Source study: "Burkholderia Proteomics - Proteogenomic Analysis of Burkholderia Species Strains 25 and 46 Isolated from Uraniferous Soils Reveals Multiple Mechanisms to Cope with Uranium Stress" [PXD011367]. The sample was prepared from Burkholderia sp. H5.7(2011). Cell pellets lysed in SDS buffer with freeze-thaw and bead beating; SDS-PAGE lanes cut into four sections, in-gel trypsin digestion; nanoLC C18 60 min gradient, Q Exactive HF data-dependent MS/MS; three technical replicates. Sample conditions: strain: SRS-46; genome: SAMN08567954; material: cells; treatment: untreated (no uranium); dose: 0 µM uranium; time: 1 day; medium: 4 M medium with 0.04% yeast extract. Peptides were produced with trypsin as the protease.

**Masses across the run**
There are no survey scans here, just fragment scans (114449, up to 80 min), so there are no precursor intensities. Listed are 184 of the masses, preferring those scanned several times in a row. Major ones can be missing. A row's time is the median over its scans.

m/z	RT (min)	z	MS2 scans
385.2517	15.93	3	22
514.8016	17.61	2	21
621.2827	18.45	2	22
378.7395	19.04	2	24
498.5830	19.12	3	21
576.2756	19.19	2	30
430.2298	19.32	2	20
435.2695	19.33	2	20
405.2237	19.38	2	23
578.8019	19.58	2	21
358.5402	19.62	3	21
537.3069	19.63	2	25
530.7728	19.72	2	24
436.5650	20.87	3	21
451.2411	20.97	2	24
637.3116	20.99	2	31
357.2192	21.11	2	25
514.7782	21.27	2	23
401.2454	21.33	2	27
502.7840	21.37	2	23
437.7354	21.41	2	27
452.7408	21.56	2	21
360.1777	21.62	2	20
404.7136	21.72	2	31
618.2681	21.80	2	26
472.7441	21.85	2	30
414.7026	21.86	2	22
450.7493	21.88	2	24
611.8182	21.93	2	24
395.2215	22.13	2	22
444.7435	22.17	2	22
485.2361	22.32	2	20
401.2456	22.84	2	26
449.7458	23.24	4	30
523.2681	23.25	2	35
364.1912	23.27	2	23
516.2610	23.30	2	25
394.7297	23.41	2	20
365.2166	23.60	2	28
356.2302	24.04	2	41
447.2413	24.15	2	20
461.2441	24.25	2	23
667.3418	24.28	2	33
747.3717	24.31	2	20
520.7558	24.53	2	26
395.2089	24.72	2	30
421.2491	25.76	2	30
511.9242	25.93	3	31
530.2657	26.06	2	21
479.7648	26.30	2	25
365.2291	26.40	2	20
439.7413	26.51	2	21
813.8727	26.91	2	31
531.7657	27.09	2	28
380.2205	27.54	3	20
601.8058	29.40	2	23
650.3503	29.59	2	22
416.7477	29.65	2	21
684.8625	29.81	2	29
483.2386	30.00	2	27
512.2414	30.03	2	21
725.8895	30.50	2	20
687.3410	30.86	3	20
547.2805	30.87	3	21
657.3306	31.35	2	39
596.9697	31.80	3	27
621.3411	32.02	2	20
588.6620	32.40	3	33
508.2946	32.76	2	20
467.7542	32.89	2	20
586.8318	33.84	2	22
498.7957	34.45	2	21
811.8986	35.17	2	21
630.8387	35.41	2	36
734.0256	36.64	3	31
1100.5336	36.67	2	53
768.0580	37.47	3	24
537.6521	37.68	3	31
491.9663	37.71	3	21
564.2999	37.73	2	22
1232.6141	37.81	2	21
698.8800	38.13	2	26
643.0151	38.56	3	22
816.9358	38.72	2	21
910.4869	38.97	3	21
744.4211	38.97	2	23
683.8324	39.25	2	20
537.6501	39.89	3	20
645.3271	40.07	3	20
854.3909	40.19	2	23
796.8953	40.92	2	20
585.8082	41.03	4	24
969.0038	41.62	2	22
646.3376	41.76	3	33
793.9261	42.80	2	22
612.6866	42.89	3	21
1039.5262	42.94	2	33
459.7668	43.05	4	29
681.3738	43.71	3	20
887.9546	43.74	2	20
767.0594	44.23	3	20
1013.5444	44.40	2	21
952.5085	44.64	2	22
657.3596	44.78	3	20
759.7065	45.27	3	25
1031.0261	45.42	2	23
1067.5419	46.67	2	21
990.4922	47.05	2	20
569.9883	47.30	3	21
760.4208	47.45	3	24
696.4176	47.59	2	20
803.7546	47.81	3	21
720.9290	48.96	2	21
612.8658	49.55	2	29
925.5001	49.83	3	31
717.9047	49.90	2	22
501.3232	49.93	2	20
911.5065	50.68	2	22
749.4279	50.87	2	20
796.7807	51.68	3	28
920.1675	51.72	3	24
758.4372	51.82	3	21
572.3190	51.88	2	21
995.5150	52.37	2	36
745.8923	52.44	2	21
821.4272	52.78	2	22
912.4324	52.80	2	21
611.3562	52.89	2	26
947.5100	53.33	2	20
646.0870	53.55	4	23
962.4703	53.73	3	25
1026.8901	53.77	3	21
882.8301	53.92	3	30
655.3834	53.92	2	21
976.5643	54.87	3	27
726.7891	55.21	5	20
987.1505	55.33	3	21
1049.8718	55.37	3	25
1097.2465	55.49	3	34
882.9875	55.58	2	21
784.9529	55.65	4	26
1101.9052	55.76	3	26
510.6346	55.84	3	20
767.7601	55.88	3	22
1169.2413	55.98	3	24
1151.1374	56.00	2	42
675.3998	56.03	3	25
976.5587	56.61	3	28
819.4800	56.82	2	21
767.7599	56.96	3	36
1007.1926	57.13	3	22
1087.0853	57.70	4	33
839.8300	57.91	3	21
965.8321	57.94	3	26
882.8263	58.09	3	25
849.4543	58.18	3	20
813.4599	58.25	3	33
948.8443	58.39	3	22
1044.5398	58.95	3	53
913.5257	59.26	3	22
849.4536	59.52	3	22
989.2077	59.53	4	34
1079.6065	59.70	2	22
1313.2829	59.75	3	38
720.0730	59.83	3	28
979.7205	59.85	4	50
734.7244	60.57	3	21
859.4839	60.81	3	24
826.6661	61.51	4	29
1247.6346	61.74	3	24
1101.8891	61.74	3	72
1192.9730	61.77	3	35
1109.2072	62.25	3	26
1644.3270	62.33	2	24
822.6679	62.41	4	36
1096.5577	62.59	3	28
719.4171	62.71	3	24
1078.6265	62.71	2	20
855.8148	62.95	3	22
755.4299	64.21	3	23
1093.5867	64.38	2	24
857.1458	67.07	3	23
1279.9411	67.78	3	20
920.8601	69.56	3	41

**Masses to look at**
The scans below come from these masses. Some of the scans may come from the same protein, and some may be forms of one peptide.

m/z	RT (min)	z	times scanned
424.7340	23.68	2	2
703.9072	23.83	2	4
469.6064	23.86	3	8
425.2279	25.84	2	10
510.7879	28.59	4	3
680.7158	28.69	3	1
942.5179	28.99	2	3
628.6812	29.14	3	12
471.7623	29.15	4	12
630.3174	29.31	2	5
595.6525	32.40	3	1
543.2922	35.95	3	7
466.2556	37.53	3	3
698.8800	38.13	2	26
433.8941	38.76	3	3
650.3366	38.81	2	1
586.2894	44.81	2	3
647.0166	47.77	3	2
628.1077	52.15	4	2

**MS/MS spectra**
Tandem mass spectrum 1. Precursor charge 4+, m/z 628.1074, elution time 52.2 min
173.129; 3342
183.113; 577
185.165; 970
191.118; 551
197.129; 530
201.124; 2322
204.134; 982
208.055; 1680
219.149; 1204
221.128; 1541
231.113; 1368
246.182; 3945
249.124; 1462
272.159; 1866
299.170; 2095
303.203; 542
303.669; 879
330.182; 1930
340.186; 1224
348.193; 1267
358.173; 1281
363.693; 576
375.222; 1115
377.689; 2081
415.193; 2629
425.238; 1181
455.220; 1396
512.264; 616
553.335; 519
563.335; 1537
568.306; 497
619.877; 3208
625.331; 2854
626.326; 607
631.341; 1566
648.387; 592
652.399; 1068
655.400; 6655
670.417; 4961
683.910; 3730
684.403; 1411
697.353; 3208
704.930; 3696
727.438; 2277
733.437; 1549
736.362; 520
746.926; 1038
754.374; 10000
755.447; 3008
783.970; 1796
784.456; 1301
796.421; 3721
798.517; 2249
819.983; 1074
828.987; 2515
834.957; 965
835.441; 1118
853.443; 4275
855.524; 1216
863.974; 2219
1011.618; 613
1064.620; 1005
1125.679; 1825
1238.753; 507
Peak annotations:
173.129: internal TV-CO
183.113: internal TV-H2O
197.129: internal PV
201.124: internal TV
221.128: internal FT-CO
231.113: internal FT-H2O
246.182: y2
249.124: internal FT
272.159: internal TVA
299.170: internal ALN
330.182: internal VFT-H2O
348.193: internal VFT
358.173: b4
375.222: y3
377.689: b7 2+
425.238: internal PVVE
455.220: b5
563.335: y10 2+
568.306: b6
619.877: y11 2+
652.399: y6-H2O
655.400: y12 2+
670.417: y6
704.930: y13 2+
736.362: b7-H2O
746.926: y14-NH3 2+
754.374: b7
755.447: y14 2+
798.517: y7
819.983: y15-H2O 2+
828.987: y15 2+
835.441: b8-H2O
853.443: b8
1011.618: y9
1125.679: y10
1238.753: y11
Candidates, best first:
* GGKDPLE(cam)VFTVALNNVKPVVEVK - unlikely, 20%
* GGKD(cam)PLEVFTVALNNVKPVVEVK - unlikely, 20%
* (cam)-GGKDPLEVFTVALNNVKPVVEVK - unlikely, 20%
* GGK(cam)DPLEVFTVALNNVKPVVEVK - unlikely, 5%

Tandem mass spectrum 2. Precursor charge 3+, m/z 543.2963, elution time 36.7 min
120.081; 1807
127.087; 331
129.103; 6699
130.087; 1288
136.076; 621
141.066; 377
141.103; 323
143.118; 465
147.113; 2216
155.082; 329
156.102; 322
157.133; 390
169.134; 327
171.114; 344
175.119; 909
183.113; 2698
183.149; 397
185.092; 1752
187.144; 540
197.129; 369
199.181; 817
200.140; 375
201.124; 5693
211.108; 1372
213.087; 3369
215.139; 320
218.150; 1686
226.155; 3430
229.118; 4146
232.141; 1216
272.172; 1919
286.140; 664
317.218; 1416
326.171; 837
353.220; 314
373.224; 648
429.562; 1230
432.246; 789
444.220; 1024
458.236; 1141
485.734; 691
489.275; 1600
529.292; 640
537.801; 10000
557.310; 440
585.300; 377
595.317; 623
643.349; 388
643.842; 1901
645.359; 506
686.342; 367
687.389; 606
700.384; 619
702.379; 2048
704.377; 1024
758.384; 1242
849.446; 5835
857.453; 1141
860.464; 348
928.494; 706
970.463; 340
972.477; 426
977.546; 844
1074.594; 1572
Peak annotations:
120.081: F immonium
129.103: y1-H2O
130.087: y1-NH3
143.118: internal VA-CO
147.113: y1
171.114: internal VA
185.092: internal PD-CO
200.140: y2-H2O
201.124: a2
211.108: b2-H2O
213.087: internal PD
218.150: y2
226.155: internal PK
229.118: b2
286.140: internal DVA
317.218: y3
326.171: internal LPD
373.224: internal PKF
429.562: y12 3+
432.246: y4
489.275: y9 2+
529.292: y10-NH3 2+
537.801: y10 2+
585.300: internal PDPKF
595.317: y11 2+
643.842: y12 2+
645.359: y6
700.384: y13 2+
702.379: y7
849.446: y8
977.546: y9
1074.594: y10
Candidates, best first:
* EVLPDPKFGNVDVAK - confident, 99%

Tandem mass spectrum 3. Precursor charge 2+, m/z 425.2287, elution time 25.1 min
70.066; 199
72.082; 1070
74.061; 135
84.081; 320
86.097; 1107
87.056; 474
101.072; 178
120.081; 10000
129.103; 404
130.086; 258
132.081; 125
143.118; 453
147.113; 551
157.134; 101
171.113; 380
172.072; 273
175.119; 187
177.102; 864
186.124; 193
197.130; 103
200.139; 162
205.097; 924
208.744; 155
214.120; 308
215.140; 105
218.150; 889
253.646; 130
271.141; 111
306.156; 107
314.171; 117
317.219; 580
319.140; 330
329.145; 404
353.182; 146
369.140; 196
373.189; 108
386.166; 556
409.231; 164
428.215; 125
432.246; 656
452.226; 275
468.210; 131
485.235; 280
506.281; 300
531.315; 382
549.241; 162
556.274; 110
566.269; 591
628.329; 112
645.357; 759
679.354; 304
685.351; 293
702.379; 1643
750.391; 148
Against scan 2, the neutral mass is about 778.42 Da lighter. The peaks in common include scan 2's y1, y2, y3, y4, y6 and y7.
Peak annotations:
72.082: V immonium
84.081: K-NH3 immonium
87.056: N immonium
120.081: F immonium
129.103: y1-H2O
130.086: y1-NH3
147.113: y1
172.072: internal GN
177.102: a2
186.124: internal NV-CO
200.139: y2-H2O
205.097: b2
214.120: internal NV
218.150: y2
271.141: internal GNV
314.171: internal VDV
317.219: y3
319.140: b3
329.145: internal NVD
386.166: internal GNVD
428.215: internal NVDV
432.246: y4
531.315: y5
628.329: y6-NH3
645.357: y6
685.351: y7-NH3
702.379: y7
Candidates, best first:
* FGNVDVAK - confident, 99%
Apparently also in the isolation window: VAINGYGR, charge 2, m/z 425.23; its peaks: b2 171.113, y1 175.119, y4 452.226, y5 566.269, y6 679.354, y7 750.391

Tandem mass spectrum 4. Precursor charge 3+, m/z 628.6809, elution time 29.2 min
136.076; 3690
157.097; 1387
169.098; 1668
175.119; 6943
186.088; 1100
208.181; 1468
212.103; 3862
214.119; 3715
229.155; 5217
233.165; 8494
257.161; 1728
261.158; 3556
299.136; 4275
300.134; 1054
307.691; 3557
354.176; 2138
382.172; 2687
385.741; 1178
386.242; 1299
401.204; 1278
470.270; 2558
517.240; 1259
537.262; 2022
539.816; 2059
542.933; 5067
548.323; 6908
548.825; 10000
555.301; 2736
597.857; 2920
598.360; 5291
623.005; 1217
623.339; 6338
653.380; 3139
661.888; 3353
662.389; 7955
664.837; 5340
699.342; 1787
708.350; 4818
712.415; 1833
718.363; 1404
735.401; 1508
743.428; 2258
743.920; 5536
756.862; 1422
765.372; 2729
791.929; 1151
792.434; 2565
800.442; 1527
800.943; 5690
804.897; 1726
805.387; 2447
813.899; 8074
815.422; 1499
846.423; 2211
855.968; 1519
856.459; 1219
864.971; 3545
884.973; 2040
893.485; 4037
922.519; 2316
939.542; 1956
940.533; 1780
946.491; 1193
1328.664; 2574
Peak annotations: no assignments
Candidates, best first: no confident match

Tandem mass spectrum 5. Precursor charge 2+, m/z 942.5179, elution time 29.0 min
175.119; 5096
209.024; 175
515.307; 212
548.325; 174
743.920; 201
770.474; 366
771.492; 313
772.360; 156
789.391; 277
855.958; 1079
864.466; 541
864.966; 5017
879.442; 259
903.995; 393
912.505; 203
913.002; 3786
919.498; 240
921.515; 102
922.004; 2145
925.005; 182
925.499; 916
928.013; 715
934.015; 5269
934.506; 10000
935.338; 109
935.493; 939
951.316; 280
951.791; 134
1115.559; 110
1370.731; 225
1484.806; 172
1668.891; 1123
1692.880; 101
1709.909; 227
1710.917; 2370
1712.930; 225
Peak annotations:
175.119: y1
515.307: y4
548.325: y9 2+
770.474: y6
772.360: b8-NH3
789.391: b8
855.958: y15-NH3 2+
864.466: y15 2+
1692.880: b16-NH3
1709.909: b16
1710.917: y15-NH3
Candidates, best first:
* VGGANYQVPVEVRPSRR - probable, 90%

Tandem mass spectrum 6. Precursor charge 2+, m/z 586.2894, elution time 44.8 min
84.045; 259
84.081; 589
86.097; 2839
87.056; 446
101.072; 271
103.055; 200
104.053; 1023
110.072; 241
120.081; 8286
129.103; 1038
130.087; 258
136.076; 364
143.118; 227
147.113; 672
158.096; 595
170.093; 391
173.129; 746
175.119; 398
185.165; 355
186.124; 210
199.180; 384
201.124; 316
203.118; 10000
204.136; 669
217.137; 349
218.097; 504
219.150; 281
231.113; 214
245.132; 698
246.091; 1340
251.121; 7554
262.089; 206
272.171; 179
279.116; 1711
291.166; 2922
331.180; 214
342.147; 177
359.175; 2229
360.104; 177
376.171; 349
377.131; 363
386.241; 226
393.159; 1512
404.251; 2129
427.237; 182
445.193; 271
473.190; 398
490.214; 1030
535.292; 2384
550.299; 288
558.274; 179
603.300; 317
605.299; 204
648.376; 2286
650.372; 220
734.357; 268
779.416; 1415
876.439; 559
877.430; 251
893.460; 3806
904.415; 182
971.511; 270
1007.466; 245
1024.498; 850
Peak annotations:
84.081: K-NH3 immonium
86.097: L/I immonium
87.056: N immonium
104.053: M immonium
120.081: F immonium
129.103: y1-H2O
130.087: y1-NH3
147.113: y1
173.129: internal LS-CO
186.124: y2-H2O
201.124: internal LS
204.136: y2
217.137: internal ML-CO
218.097: internal MN-CO
245.132: internal ML
246.091: internal MN
251.121: a2
279.116: b2
291.166: y3
359.175: internal NML
376.171: internal MLM
377.131: internal MNM
386.241: y4-H2O
393.159: b3
404.251: y4
490.214: internal MNML
535.292: y5
648.376: y6
779.416: y7
876.439: y8-NH3
893.460: y8
1024.498: y9
Candidates, best first:
* FMNMLMLSGK - confident, 99%

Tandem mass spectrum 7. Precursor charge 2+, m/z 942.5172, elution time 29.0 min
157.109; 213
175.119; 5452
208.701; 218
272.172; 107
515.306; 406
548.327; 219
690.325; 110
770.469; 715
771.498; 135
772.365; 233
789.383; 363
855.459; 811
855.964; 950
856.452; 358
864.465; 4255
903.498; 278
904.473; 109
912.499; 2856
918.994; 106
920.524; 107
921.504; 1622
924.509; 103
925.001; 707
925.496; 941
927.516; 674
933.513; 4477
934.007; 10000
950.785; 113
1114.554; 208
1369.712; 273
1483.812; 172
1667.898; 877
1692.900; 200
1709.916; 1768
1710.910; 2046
The same precursor as scan 5 and at about the same time. The peaks in common include scan 5's b8, b16, y1, y4, y6, y9 2+ and y15 2+.
Peak annotations:
157.109: y1-H2O
175.119: y1
515.306: y4
548.327: y9 2+
690.325: b7
770.469: y6
772.365: b8-NH3
789.383: b8
855.459: b16 2+
855.964: y15-NH3 2+
864.465: y15 2+
933.513: p-H2O 2+
934.007: p-NH3 2+
1114.554: b11
1369.712: b13
1692.900: b16-NH3
1709.916: b16
1710.910: y15-NH3
Candidates, best first:
* VGGANYQVPVEVRPSRR - probable, 90%

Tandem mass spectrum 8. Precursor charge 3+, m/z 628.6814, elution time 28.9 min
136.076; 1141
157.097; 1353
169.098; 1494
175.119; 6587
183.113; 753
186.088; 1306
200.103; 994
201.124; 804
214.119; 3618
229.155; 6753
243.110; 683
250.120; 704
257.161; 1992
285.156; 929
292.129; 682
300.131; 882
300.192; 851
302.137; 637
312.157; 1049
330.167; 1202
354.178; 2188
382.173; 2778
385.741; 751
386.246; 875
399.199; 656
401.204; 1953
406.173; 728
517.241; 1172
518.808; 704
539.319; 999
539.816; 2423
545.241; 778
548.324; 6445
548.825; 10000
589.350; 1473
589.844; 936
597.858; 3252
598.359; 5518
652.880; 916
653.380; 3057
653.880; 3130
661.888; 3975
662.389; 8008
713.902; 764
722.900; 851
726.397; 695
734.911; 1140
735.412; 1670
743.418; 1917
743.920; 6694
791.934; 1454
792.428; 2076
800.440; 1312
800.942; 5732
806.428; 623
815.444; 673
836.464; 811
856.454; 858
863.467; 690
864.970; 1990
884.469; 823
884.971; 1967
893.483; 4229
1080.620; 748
Peak annotations:
136.076: Y immonium
157.097: b2
175.119: y1
186.088: internal GGA
214.119: b3
243.110: internal GAN
257.161: a4
285.156: b4
300.131: internal GGAN
382.173: b5-NH3
385.741: y6 2+
399.199: b5
406.173: internal NYQ
539.319: y9-H2O 2+
539.816: y9-NH3 2+
545.241: b6-NH3
548.324: y9 2+
589.350: y10-NH3 2+
597.858: y10 2+
652.880: y11-H2O 2+
653.380: y11-NH3 2+
653.880: y11-NH3 2+ iso1
661.888: y11 2+
734.911: y12-NH3 2+
735.412: y12-NH3 2+ iso1
743.418: y12 2+
791.934: y13-NH3 2+
800.440: y13 2+
884.469: y16-NH3 2+
Candidates, best first:
* VGGANYQVPVEVRPSRR - confident, 99%

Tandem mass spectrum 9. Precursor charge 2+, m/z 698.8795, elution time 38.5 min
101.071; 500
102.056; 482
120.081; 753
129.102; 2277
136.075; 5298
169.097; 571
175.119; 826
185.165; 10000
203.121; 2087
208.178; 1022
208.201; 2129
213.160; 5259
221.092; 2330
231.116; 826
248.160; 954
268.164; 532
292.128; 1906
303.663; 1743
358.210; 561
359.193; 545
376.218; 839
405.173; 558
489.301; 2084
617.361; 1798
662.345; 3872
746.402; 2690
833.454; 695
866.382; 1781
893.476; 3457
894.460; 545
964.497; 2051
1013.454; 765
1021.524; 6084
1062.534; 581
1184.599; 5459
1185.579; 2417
Peak annotations:
101.071: Q immonium
102.056: E immonium
120.081: F immonium
129.102: y1-H2O
136.075: Y immonium
185.165: a2
213.160: b2
221.092: internal YG
248.160: y2
292.128: internal YGA
358.210: b3-H2O
359.193: y3-NH3
376.218: b3
405.173: internal FEQ
489.301: y4
617.361: y5
746.402: y6
893.476: y7
964.497: y8
1021.524: b9
1184.599: y10
Candidates, best first:
* IVYGAFEQIQTK - confident, 99%

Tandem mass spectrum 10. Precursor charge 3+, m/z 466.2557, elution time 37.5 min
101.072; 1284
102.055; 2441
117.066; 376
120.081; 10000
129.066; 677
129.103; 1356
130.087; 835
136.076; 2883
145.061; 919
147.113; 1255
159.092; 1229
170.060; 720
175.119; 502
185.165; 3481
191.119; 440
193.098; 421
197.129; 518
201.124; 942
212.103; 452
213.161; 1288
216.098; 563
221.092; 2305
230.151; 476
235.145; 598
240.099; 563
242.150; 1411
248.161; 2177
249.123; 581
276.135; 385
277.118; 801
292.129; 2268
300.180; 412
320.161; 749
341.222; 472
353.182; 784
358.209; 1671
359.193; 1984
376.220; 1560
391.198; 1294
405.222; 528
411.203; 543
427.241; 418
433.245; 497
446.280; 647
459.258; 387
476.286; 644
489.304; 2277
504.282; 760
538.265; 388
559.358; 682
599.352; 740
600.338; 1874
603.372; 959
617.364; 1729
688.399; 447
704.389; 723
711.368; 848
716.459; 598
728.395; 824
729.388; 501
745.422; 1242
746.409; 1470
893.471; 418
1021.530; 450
Same neutral mass as scan 9, at another charge. The peaks in common include that scan's b2, b3, b9, y2, y4, y5, y6 and y7.
Peak annotations:
101.072: Q immonium
102.055: E immonium
120.081: F immonium
129.066: internal GA
129.103: y1-H2O
130.087: y1-NH3
136.076: Y immonium
147.113: y1
185.165: a2
193.098: internal YG-CO
213.161: b2
221.092: internal YG
230.151: y2-H2O
242.150: internal QI
248.161: y2
249.123: internal FE-CO
276.135: internal GAF
277.118: internal FE
292.129: internal YGA
300.180: y5-H2O 2+
320.161: internal VYG
358.209: b3-H2O
359.193: y3-NH3
376.220: b3
391.198: internal VYGA
433.245: b4
476.286: a5
489.304: y4
504.282: b5
599.352: y5-H2O
600.338: y5-NH3
617.364: y5
728.395: y6-H2O
729.388: y6-NH3
746.409: y6
893.471: y7
1021.530: b9
Candidates, best first:
* IVYGAFEQIQTK - confident, 99%

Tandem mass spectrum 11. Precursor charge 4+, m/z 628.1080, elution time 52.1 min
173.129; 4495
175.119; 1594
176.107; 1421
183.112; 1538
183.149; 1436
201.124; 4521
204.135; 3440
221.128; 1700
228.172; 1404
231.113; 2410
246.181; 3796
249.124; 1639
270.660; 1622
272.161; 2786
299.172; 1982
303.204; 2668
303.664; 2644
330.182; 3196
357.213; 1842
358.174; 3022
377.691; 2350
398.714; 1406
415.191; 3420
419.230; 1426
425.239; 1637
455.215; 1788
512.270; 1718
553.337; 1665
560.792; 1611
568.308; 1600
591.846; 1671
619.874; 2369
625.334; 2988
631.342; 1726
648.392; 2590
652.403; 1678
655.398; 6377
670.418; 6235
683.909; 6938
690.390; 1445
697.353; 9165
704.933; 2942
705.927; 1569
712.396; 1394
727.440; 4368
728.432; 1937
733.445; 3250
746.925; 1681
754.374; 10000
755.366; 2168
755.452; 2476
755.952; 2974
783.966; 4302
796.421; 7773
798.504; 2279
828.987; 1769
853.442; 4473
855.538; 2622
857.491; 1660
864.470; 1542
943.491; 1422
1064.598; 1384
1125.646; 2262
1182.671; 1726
Peak annotations:
228.172: y2-H2O
246.181: y2
272.161: internal TVA
299.172: internal ALN
357.213: y3-H2O
358.174: b4
398.714: b8 2+
419.230: internal FTVA
425.239: internal PVVE
455.215: internal DPLE
568.308: b6
591.846: y10 2+
648.392: y11 2+
652.403: y6-H2O
670.418: y6
683.909: y12 2+
697.353: b7
712.396: b20 3+
733.445: y13 2+
783.966: y14 2+
796.421: b8
855.538: y7
857.491: y15 2+
943.491: b9
1182.671: y10
Candidates, best first:
* GGKDPLEVFTVALNNVK(cam)PVVEVK - possible, 55%
* GGKDPLEVFTVALNNVKPVVE(cam)VK - unlikely, 5%

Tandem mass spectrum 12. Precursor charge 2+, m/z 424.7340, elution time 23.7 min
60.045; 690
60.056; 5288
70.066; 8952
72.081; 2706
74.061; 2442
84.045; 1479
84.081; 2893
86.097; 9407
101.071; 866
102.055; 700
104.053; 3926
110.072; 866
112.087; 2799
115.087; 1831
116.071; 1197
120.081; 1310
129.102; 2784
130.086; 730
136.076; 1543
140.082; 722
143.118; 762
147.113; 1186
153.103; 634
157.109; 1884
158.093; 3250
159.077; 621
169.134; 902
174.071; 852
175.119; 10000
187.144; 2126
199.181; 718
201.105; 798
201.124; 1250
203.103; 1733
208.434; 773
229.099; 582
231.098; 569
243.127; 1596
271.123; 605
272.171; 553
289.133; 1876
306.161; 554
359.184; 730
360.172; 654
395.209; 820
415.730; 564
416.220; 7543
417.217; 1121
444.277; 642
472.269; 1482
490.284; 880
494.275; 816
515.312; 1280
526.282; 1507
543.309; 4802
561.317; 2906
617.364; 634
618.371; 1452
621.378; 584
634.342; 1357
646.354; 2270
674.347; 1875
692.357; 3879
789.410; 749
Peak annotations:
86.097: L/I immonium
104.053: M immonium
112.087: R-NH3 immonium
157.109: y1-H2O
158.093: y1-NH3
175.119: y1
271.123: b2-NH3
289.133: y2-NH3
306.161: y2
359.184: b3
360.172: y3-NH3
415.730: p-H2O 2+
416.220: p-NH3 2+
444.277: a4
472.269: b4
490.284: y4
515.312: a5
526.282: b5-NH3
543.309: b5
561.317: y5
646.354: a6
674.347: b6
692.357: y6
Candidates, best first:
* RMALAMR - confident, 99%

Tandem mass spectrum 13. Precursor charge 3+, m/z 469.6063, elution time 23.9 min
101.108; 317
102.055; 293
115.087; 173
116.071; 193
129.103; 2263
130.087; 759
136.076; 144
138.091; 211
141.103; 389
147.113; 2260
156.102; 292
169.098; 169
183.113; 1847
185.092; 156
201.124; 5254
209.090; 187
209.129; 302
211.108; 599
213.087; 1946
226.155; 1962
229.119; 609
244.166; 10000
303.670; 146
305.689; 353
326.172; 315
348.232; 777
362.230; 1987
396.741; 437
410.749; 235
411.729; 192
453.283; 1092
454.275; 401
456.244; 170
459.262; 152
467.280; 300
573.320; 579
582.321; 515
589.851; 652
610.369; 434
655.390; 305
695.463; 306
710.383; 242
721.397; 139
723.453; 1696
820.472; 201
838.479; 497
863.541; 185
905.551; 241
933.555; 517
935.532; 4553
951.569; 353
Peak annotations:
101.108: K immonium
102.055: a1
129.103: y1-H2O
130.087: y1-NH3
147.113: y1
185.092: internal PD-CO
201.124: a2
211.108: b2-H2O
213.087: internal PD
226.155: y2-H2O
229.119: b2
244.166: y2
305.689: b5 2+
326.172: b3
456.244: y4
467.280: b8-H2O 2+
573.320: b10-H2O 2+
582.321: b10 2+
589.851: y10 2+
610.369: b5
721.397: b6-H2O
723.453: internal PKREVL
820.472: b7-H2O
838.479: b7
933.555: b8-H2O
935.532: y8-H2O
951.569: b8
Candidates, best first:
* EVPKREVLPDPK - confident, 99%

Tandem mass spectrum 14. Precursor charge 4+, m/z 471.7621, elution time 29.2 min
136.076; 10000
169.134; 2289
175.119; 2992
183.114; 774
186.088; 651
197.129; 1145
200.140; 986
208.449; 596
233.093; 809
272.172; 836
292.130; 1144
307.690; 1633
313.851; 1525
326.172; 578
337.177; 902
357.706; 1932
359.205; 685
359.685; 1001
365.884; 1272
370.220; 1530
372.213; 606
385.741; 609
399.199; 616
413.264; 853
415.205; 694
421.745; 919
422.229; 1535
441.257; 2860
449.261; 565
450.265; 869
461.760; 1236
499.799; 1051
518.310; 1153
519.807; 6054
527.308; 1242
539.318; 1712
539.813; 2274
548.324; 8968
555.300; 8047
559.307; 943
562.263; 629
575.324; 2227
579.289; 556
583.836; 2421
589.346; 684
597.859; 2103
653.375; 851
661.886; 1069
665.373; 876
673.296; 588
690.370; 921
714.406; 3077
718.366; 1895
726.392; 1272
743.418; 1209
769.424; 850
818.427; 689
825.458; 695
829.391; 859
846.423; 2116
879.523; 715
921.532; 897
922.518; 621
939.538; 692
Peak annotations:
136.076: Y immonium
169.134: internal VP-CO
175.119: y1
186.088: internal AN
197.129: internal VP
292.130: internal YQ
307.690: y5 2+
313.851: y8 3+
326.172: internal PVE
359.205: y3
359.685: b7 2+
370.220: b4
372.213: y6 2+
413.264: a5
415.205: b8-NH3 2+
421.745: y7 2+
441.257: b5
461.760: y8-NH3 2+
519.807: y9 2+
527.308: a6
555.300: b6
575.324: y10-NH3 2+
583.836: y10 2+
665.373: y11 2+
690.370: a7
718.366: b7
726.392: y6-NH3
743.418: y6
818.427: a8
825.458: y7-NH3
829.391: b8-NH3
846.423: b8
921.532: y8-H2O
922.518: y8-NH3
939.538: y8
Candidates, best first:
* RVGGANYQVPVEVRPSR - confident, 99%

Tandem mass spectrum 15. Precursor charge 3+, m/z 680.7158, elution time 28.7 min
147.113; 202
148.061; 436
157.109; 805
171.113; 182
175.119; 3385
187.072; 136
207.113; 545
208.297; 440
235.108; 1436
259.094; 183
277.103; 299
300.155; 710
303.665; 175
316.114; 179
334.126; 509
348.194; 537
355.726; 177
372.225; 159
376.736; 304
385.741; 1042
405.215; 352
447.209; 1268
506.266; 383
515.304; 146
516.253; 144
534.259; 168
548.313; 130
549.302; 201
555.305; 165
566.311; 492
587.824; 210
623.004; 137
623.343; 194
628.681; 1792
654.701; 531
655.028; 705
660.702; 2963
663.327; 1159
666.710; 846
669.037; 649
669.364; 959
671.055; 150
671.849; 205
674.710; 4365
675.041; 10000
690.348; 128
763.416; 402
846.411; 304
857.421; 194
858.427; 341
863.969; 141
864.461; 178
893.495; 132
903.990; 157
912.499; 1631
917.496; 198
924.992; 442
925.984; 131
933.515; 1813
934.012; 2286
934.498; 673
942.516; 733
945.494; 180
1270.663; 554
Against scan 8, the neutral mass is about 156.10 Da heavier. Shared peaks include scan 8's y1, y6 2+ and y9 2+. Shifted by that mass: scan 8's b5 to 555.305 (b6 here).
Peak annotations:
157.109: y1-H2O
175.119: y1
376.736: y6-H2O 2+
385.741: y6 2+
515.304: y4
548.313: y9 2+
555.305: b6
628.681: y17 3+
674.710: p-H2O 3+
675.041: p-NH3 3+
763.416: b14 2+
846.411: b8
864.461: y15 2+
917.496: a9
924.992: b17-NH3 2+
933.515: b17 2+
934.012: y17-NH3 2+
942.516: y17 2+
945.494: b9
1270.663: b12
Candidates, best first:
* RVGGANYQVPVEVRPSRR - probable, 90%

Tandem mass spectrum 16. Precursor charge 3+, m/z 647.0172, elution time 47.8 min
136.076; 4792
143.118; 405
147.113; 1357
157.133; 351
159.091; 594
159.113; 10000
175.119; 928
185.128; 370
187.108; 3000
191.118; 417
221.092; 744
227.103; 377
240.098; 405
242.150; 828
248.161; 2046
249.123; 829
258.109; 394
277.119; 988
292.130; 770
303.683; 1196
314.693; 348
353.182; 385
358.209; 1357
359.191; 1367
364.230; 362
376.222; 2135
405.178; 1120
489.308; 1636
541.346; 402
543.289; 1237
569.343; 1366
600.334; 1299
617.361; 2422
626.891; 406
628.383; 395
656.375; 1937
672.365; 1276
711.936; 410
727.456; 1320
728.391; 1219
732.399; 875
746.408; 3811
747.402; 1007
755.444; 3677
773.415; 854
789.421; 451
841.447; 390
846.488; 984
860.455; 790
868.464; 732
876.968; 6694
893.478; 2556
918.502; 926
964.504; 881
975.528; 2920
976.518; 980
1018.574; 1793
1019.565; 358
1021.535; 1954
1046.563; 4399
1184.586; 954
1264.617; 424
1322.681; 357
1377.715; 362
Compared with scan 10, the neutral mass is about 542.28 Da heavier. Shared peaks include that scan's y1, y2, y4, y5, y6 and y7. Moved by the same mass: scan 10's b2 to 755.444 (b7 here), b3 to 918.502 (b8 here), b4 to 975.528 (b9 here), b5 to 1046.563 (b10 here).
Peak annotations:
136.076: Y immonium
147.113: y1
159.113: a2
187.108: b2
221.092: internal YG
240.098: internal EQ-H2O
242.150: internal QI
248.161: y2
249.123: internal FE-CO
258.109: internal EQ
277.119: internal FE
292.130: internal YGA
358.209: y3-H2O
359.191: y3-NH3
376.222: y3
405.178: internal FEQ
489.308: y4
543.289: b5
600.334: y5-NH3
617.361: y5
628.383: a6
656.375: b6
728.391: y6-H2O
746.408: y6
755.444: b7
773.415: b14-H2O 2+
841.447: y14 2+
868.464: y15-NH3 2+
876.968: y15 2+
893.478: y7
918.502: b8
964.504: y8
975.528: b9
1018.574: a10
1021.535: y9
1046.563: b10
1184.586: y10
1322.681: b12
Candidates, best first:
* SVAERIVYGAFEQIQTK - confident, 99%

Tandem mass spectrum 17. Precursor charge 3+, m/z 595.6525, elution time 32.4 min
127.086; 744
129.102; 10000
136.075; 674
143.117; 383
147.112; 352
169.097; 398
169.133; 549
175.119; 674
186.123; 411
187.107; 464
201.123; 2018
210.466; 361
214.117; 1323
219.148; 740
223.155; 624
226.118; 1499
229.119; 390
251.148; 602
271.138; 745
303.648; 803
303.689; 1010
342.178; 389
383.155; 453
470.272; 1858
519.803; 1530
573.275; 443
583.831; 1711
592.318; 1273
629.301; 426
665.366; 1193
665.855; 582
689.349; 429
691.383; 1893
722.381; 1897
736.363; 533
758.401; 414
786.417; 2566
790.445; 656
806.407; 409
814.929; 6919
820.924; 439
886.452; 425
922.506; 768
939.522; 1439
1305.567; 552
Compared with scan 14, the neutral mass is about 99.08 Da lighter. Recurring here: scan 14's y1, y8, y9 2+, y10 2+ and y11 2+. Moved by the same mass: that scan's b4 to 271.138 (b3 here), b5 to 342.178 (b4 here).
Peak annotations:
129.102: a1
136.075: Y immonium
175.119: y1
186.123: a2
201.123: internal VE-CO
214.117: b2
229.119: internal VE
271.138: b3
342.178: b4
470.272: y8 2+
519.803: y9 2+
583.831: y10 2+
665.366: y11 2+
722.381: y12 2+
786.417: y14 2+
806.407: y15-NH3 2+
814.929: y15 2+
922.506: y8-NH3
939.522: y8
Candidates, best first:
* (cam)-VGGANYQVPVEVRPSR - probable, 85%

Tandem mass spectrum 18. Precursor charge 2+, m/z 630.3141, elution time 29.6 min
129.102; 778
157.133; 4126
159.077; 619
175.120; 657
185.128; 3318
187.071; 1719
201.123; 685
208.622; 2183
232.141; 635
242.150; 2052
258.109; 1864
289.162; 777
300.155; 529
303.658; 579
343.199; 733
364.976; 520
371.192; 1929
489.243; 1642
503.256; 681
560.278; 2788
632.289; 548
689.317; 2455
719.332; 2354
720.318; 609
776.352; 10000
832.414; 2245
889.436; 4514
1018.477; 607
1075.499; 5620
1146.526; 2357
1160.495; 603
Peak annotations:
157.133: a2
159.077: internal GE-CO
175.120: y1
185.128: b2
187.071: internal GE
201.123: internal LS
232.141: y2
242.150: b3
258.109: internal AE(cam)
300.155: internal GEL
343.199: a4
371.192: b4
489.243: y4
560.278: y5
689.317: y6
776.352: y7
889.436: y8
1018.477: y9
1075.499: y10
1146.526: y11
Candidates, best first:
* LAGELSEAAE(cam)GR - likely, 65%

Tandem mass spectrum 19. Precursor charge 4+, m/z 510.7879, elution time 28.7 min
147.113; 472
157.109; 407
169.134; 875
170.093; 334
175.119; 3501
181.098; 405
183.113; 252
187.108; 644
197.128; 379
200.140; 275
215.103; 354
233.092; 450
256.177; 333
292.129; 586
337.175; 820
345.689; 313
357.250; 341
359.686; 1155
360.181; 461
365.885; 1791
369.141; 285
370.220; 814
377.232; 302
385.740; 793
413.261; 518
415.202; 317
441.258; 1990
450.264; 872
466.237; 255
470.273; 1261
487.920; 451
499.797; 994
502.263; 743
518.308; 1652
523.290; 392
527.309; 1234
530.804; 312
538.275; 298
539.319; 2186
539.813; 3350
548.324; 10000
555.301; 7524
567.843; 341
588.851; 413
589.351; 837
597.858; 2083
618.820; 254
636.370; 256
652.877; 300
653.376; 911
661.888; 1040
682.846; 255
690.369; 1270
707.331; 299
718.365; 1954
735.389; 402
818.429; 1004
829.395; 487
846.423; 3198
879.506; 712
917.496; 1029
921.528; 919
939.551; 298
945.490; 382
The same neutral mass as scan 15, at another charge and at about the same time. The peaks in common include scan 15's b6, b8, b9, y1, y6 2+ and y9 2+.
Peak annotations:
157.109: y1-H2O
169.134: internal VP-CO
175.119: y1
197.128: internal VP
256.177: b2
292.129: internal YQ
359.686: b7 2+
365.885: y9 3+
370.220: b4
377.232: y6-NH3 2+
385.740: y6 2+
413.261: a5
415.202: b8-NH3 2+
441.258: b5
450.264: y7 2+
499.797: y8 2+
527.309: a6
538.275: b6-NH3
539.319: y9-H2O 2+
539.813: y9-NH3 2+
548.324: y9 2+
555.301: b6
588.851: y10-H2O 2+
597.858: y10 2+
652.877: y11-H2O 2+
653.376: y11-NH3 2+
661.888: y11 2+
690.369: a7
718.365: b7
818.429: a8
829.395: b8-NH3
846.423: b8
917.496: a9
945.490: b9
Candidates, best first:
* RVGGANYQVPVEVRPSRR - confident, 99%

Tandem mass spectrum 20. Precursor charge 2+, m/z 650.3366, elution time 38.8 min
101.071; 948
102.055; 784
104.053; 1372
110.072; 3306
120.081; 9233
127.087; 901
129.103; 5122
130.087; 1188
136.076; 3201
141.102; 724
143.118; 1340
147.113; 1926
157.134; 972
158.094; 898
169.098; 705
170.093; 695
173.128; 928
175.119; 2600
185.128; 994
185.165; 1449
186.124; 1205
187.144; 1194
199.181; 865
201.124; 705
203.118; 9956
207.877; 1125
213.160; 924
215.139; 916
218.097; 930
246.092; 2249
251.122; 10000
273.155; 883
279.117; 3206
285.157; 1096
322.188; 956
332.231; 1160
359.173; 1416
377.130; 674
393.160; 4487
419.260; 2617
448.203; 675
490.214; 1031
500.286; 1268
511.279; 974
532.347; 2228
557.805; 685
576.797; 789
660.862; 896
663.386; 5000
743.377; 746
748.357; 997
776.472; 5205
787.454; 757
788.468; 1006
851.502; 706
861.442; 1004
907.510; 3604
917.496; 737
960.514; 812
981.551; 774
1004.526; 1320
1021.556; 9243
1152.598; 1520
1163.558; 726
Relative to scan 6, this peptide measures about 128.09 Da heavier. Shared peaks include that scan's b2, b3 and y1. Moved by the same mass: scan 6's y2 to 332.231 (y3 here), y3 to 419.260 (y4 here), y4 to 532.347 (y5 here), y5 to 663.386 (y6 here), y6 to 776.472 (y7 here).
Peak annotations:
104.053: M immonium
120.081: F immonium
129.103: y1-H2O
130.087: y1-NH3
147.113: y1
173.128: internal LS-CO
186.124: internal GK
201.124: internal LS
218.097: internal MN-CO
246.092: internal MN
251.122: a2
273.155: internal SGK
279.117: b2
332.231: y3
359.173: internal NML
377.130: internal MNM
393.160: b3
419.260: y4
490.214: internal MNML
511.279: y9 2+
532.347: y5
576.797: y10 2+
663.386: y6
776.472: y7
907.510: y8
1004.526: y9-NH3
1021.556: y9
1152.598: y10
Candidates, best first:
* FMNMLMLSGKK - confident, 99%

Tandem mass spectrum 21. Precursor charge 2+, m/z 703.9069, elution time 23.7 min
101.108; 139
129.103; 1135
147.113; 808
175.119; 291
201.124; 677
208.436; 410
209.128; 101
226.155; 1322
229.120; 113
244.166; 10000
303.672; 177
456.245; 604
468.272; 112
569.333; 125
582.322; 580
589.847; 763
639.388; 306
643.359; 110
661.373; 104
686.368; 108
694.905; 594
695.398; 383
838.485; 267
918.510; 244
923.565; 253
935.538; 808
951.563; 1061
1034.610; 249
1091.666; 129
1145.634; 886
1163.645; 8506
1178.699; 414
The same neutral mass as scan 13, at another charge and at about the same time. The peaks in common include scan 13's b2, b7, b8, b10 2+, y1, y2, y4 and y10 2+.
Peak annotations:
101.108: K immonium
129.103: y1-H2O
147.113: y1
201.124: a2
226.155: y2-H2O
229.120: b2
244.166: y2
456.245: y4
468.272: y8-H2O 2+
569.333: y5
582.322: b10 2+
589.847: y10 2+
639.388: y11 2+
694.905: p-H2O 2+
695.398: p-NH3 2+
838.485: b7
923.565: a8
935.538: y8-H2O
951.563: b8
1145.634: b10-H2O
1163.645: b10
1178.699: y10
Candidates, best first:
* EVPKREVLPDPK - confident, 99%

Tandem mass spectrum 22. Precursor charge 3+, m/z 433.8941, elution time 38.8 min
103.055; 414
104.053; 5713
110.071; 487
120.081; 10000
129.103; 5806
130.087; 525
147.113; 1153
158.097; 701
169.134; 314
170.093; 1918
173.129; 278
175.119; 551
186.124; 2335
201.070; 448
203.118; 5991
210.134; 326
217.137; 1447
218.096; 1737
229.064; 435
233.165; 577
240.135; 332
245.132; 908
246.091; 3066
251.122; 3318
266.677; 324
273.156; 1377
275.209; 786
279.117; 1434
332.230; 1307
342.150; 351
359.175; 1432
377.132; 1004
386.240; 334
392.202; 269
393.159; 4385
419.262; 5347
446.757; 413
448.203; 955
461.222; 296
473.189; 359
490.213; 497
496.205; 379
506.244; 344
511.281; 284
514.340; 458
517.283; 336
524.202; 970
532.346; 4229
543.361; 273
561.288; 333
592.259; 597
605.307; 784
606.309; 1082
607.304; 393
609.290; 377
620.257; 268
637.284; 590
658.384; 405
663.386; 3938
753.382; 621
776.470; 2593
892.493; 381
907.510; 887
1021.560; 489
The same neutral mass as scan 20, at another charge and at about the same time. The peaks in common include scan 20's y3, y4, y5, y6, y7, y8, y9 and y9 2+.
Peak annotations:
104.053: M immonium
120.081: F immonium
129.103: y1-H2O
130.087: y1-NH3
147.113: y1
186.124: internal GK
210.134: y4 2+
217.137: internal ML-CO
218.096: internal MN-CO
245.132: internal ML
246.091: internal MN
251.122: a2
266.677: y5 2+
273.156: internal SGK
275.209: y2
279.117: b2
332.230: y3
359.175: internal NML
377.132: internal MNM
386.240: internal LSGK
393.159: b3
419.262: y4
490.213: internal MNML
496.205: a4
511.281: y9 2+
514.340: y5-H2O
524.202: b4
532.346: y5
609.290: a5
620.257: b5-NH3
637.284: b5
663.386: y6
776.470: y7
907.510: y8
1021.560: y9
Candidates, best first:
* FMNMLMLSGKK - confident, 99%

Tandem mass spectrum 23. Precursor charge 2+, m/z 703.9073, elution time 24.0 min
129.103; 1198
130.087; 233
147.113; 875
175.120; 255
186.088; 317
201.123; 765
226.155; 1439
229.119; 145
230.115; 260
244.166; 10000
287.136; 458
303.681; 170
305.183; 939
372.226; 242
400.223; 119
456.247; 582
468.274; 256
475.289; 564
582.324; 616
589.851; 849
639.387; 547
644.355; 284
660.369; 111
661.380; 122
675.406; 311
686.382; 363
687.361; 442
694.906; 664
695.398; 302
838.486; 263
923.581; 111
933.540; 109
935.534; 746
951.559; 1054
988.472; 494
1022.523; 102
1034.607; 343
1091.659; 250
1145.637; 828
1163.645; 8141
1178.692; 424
Same precursor as scan 21 and at about the same time. The peaks in common include that scan's b10, b10 2+, y1, y2, y4, y10, y10 2+ and y11 2+.
Peak annotations:
129.103: y1-H2O
130.087: y1-NH3
147.113: y1
201.123: a2
226.155: y2-H2O
229.119: b2
244.166: y2
456.247: y4
468.274: y8-H2O 2+
582.324: b10 2+
589.851: y10 2+
639.387: y11 2+
694.906: p-H2O 2+
695.398: p-NH3 2+
838.486: b7
935.534: y8-H2O
951.559: b8
1145.637: b10-H2O
1163.645: b10
1178.692: y10
Candidates, best first:
* EVPKREVLPDPK - confident, 99%

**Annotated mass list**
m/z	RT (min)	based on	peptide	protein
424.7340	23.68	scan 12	RMALAMR	rpsG
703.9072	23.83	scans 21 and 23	EVPKREVLPDPK	rpsG
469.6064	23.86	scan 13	EVPKREVLPDPK	rpsG
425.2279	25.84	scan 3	FGNVDVAK	rpsG
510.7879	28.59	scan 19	RVGGANYQVPVEVRPSRR	rpsG
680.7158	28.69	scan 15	RVGGANYQVPVEVRPSRR	rpsG
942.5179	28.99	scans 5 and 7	VGGANYQVPVEVRPSRR	rpsG
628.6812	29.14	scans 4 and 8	VGGANYQVPVEVRPSRR	rpsG
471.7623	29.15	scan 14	RVGGANYQVPVEVRPSR	rpsG
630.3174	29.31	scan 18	LAGELSEAAE(cam)GR (uncertain)	rpsG, if the peptide is right
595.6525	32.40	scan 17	(cam)-VGGANYQVPVEVRPSR	rpsG
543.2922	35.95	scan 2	EVLPDPKFGNVDVAK	rpsG
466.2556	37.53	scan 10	IVYGAFEQIQTK	rpsG
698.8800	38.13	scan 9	IVYGAFEQIQTK	rpsG
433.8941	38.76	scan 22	FMNMLMLSGKK	rpsG
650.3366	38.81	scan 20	FMNMLMLSGKK	rpsG
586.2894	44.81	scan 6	FMNMLMLSGK	rpsG
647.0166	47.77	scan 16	SVAERIVYGAFEQIQTK	rpsG
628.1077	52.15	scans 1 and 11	GGKDPLEVFTVALNNVK(cam)PVVEVK (uncertain)	rpsG, if the peptide is right

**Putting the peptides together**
- Scans 2, 3, 5, 6, 7, 8, 9, 10, 12, 13, 14, 15, 16, 17, 19, 20, 21, 22 and 23: 12 peptides of Small ribosomal subunit protein uS7 (rpsG, A0A081V0Z0, Burkholderia cepacia). These scans cover residues 6-53 and 79-102 of its 156 residues. Scans 1, 11 and 18 may belong here too.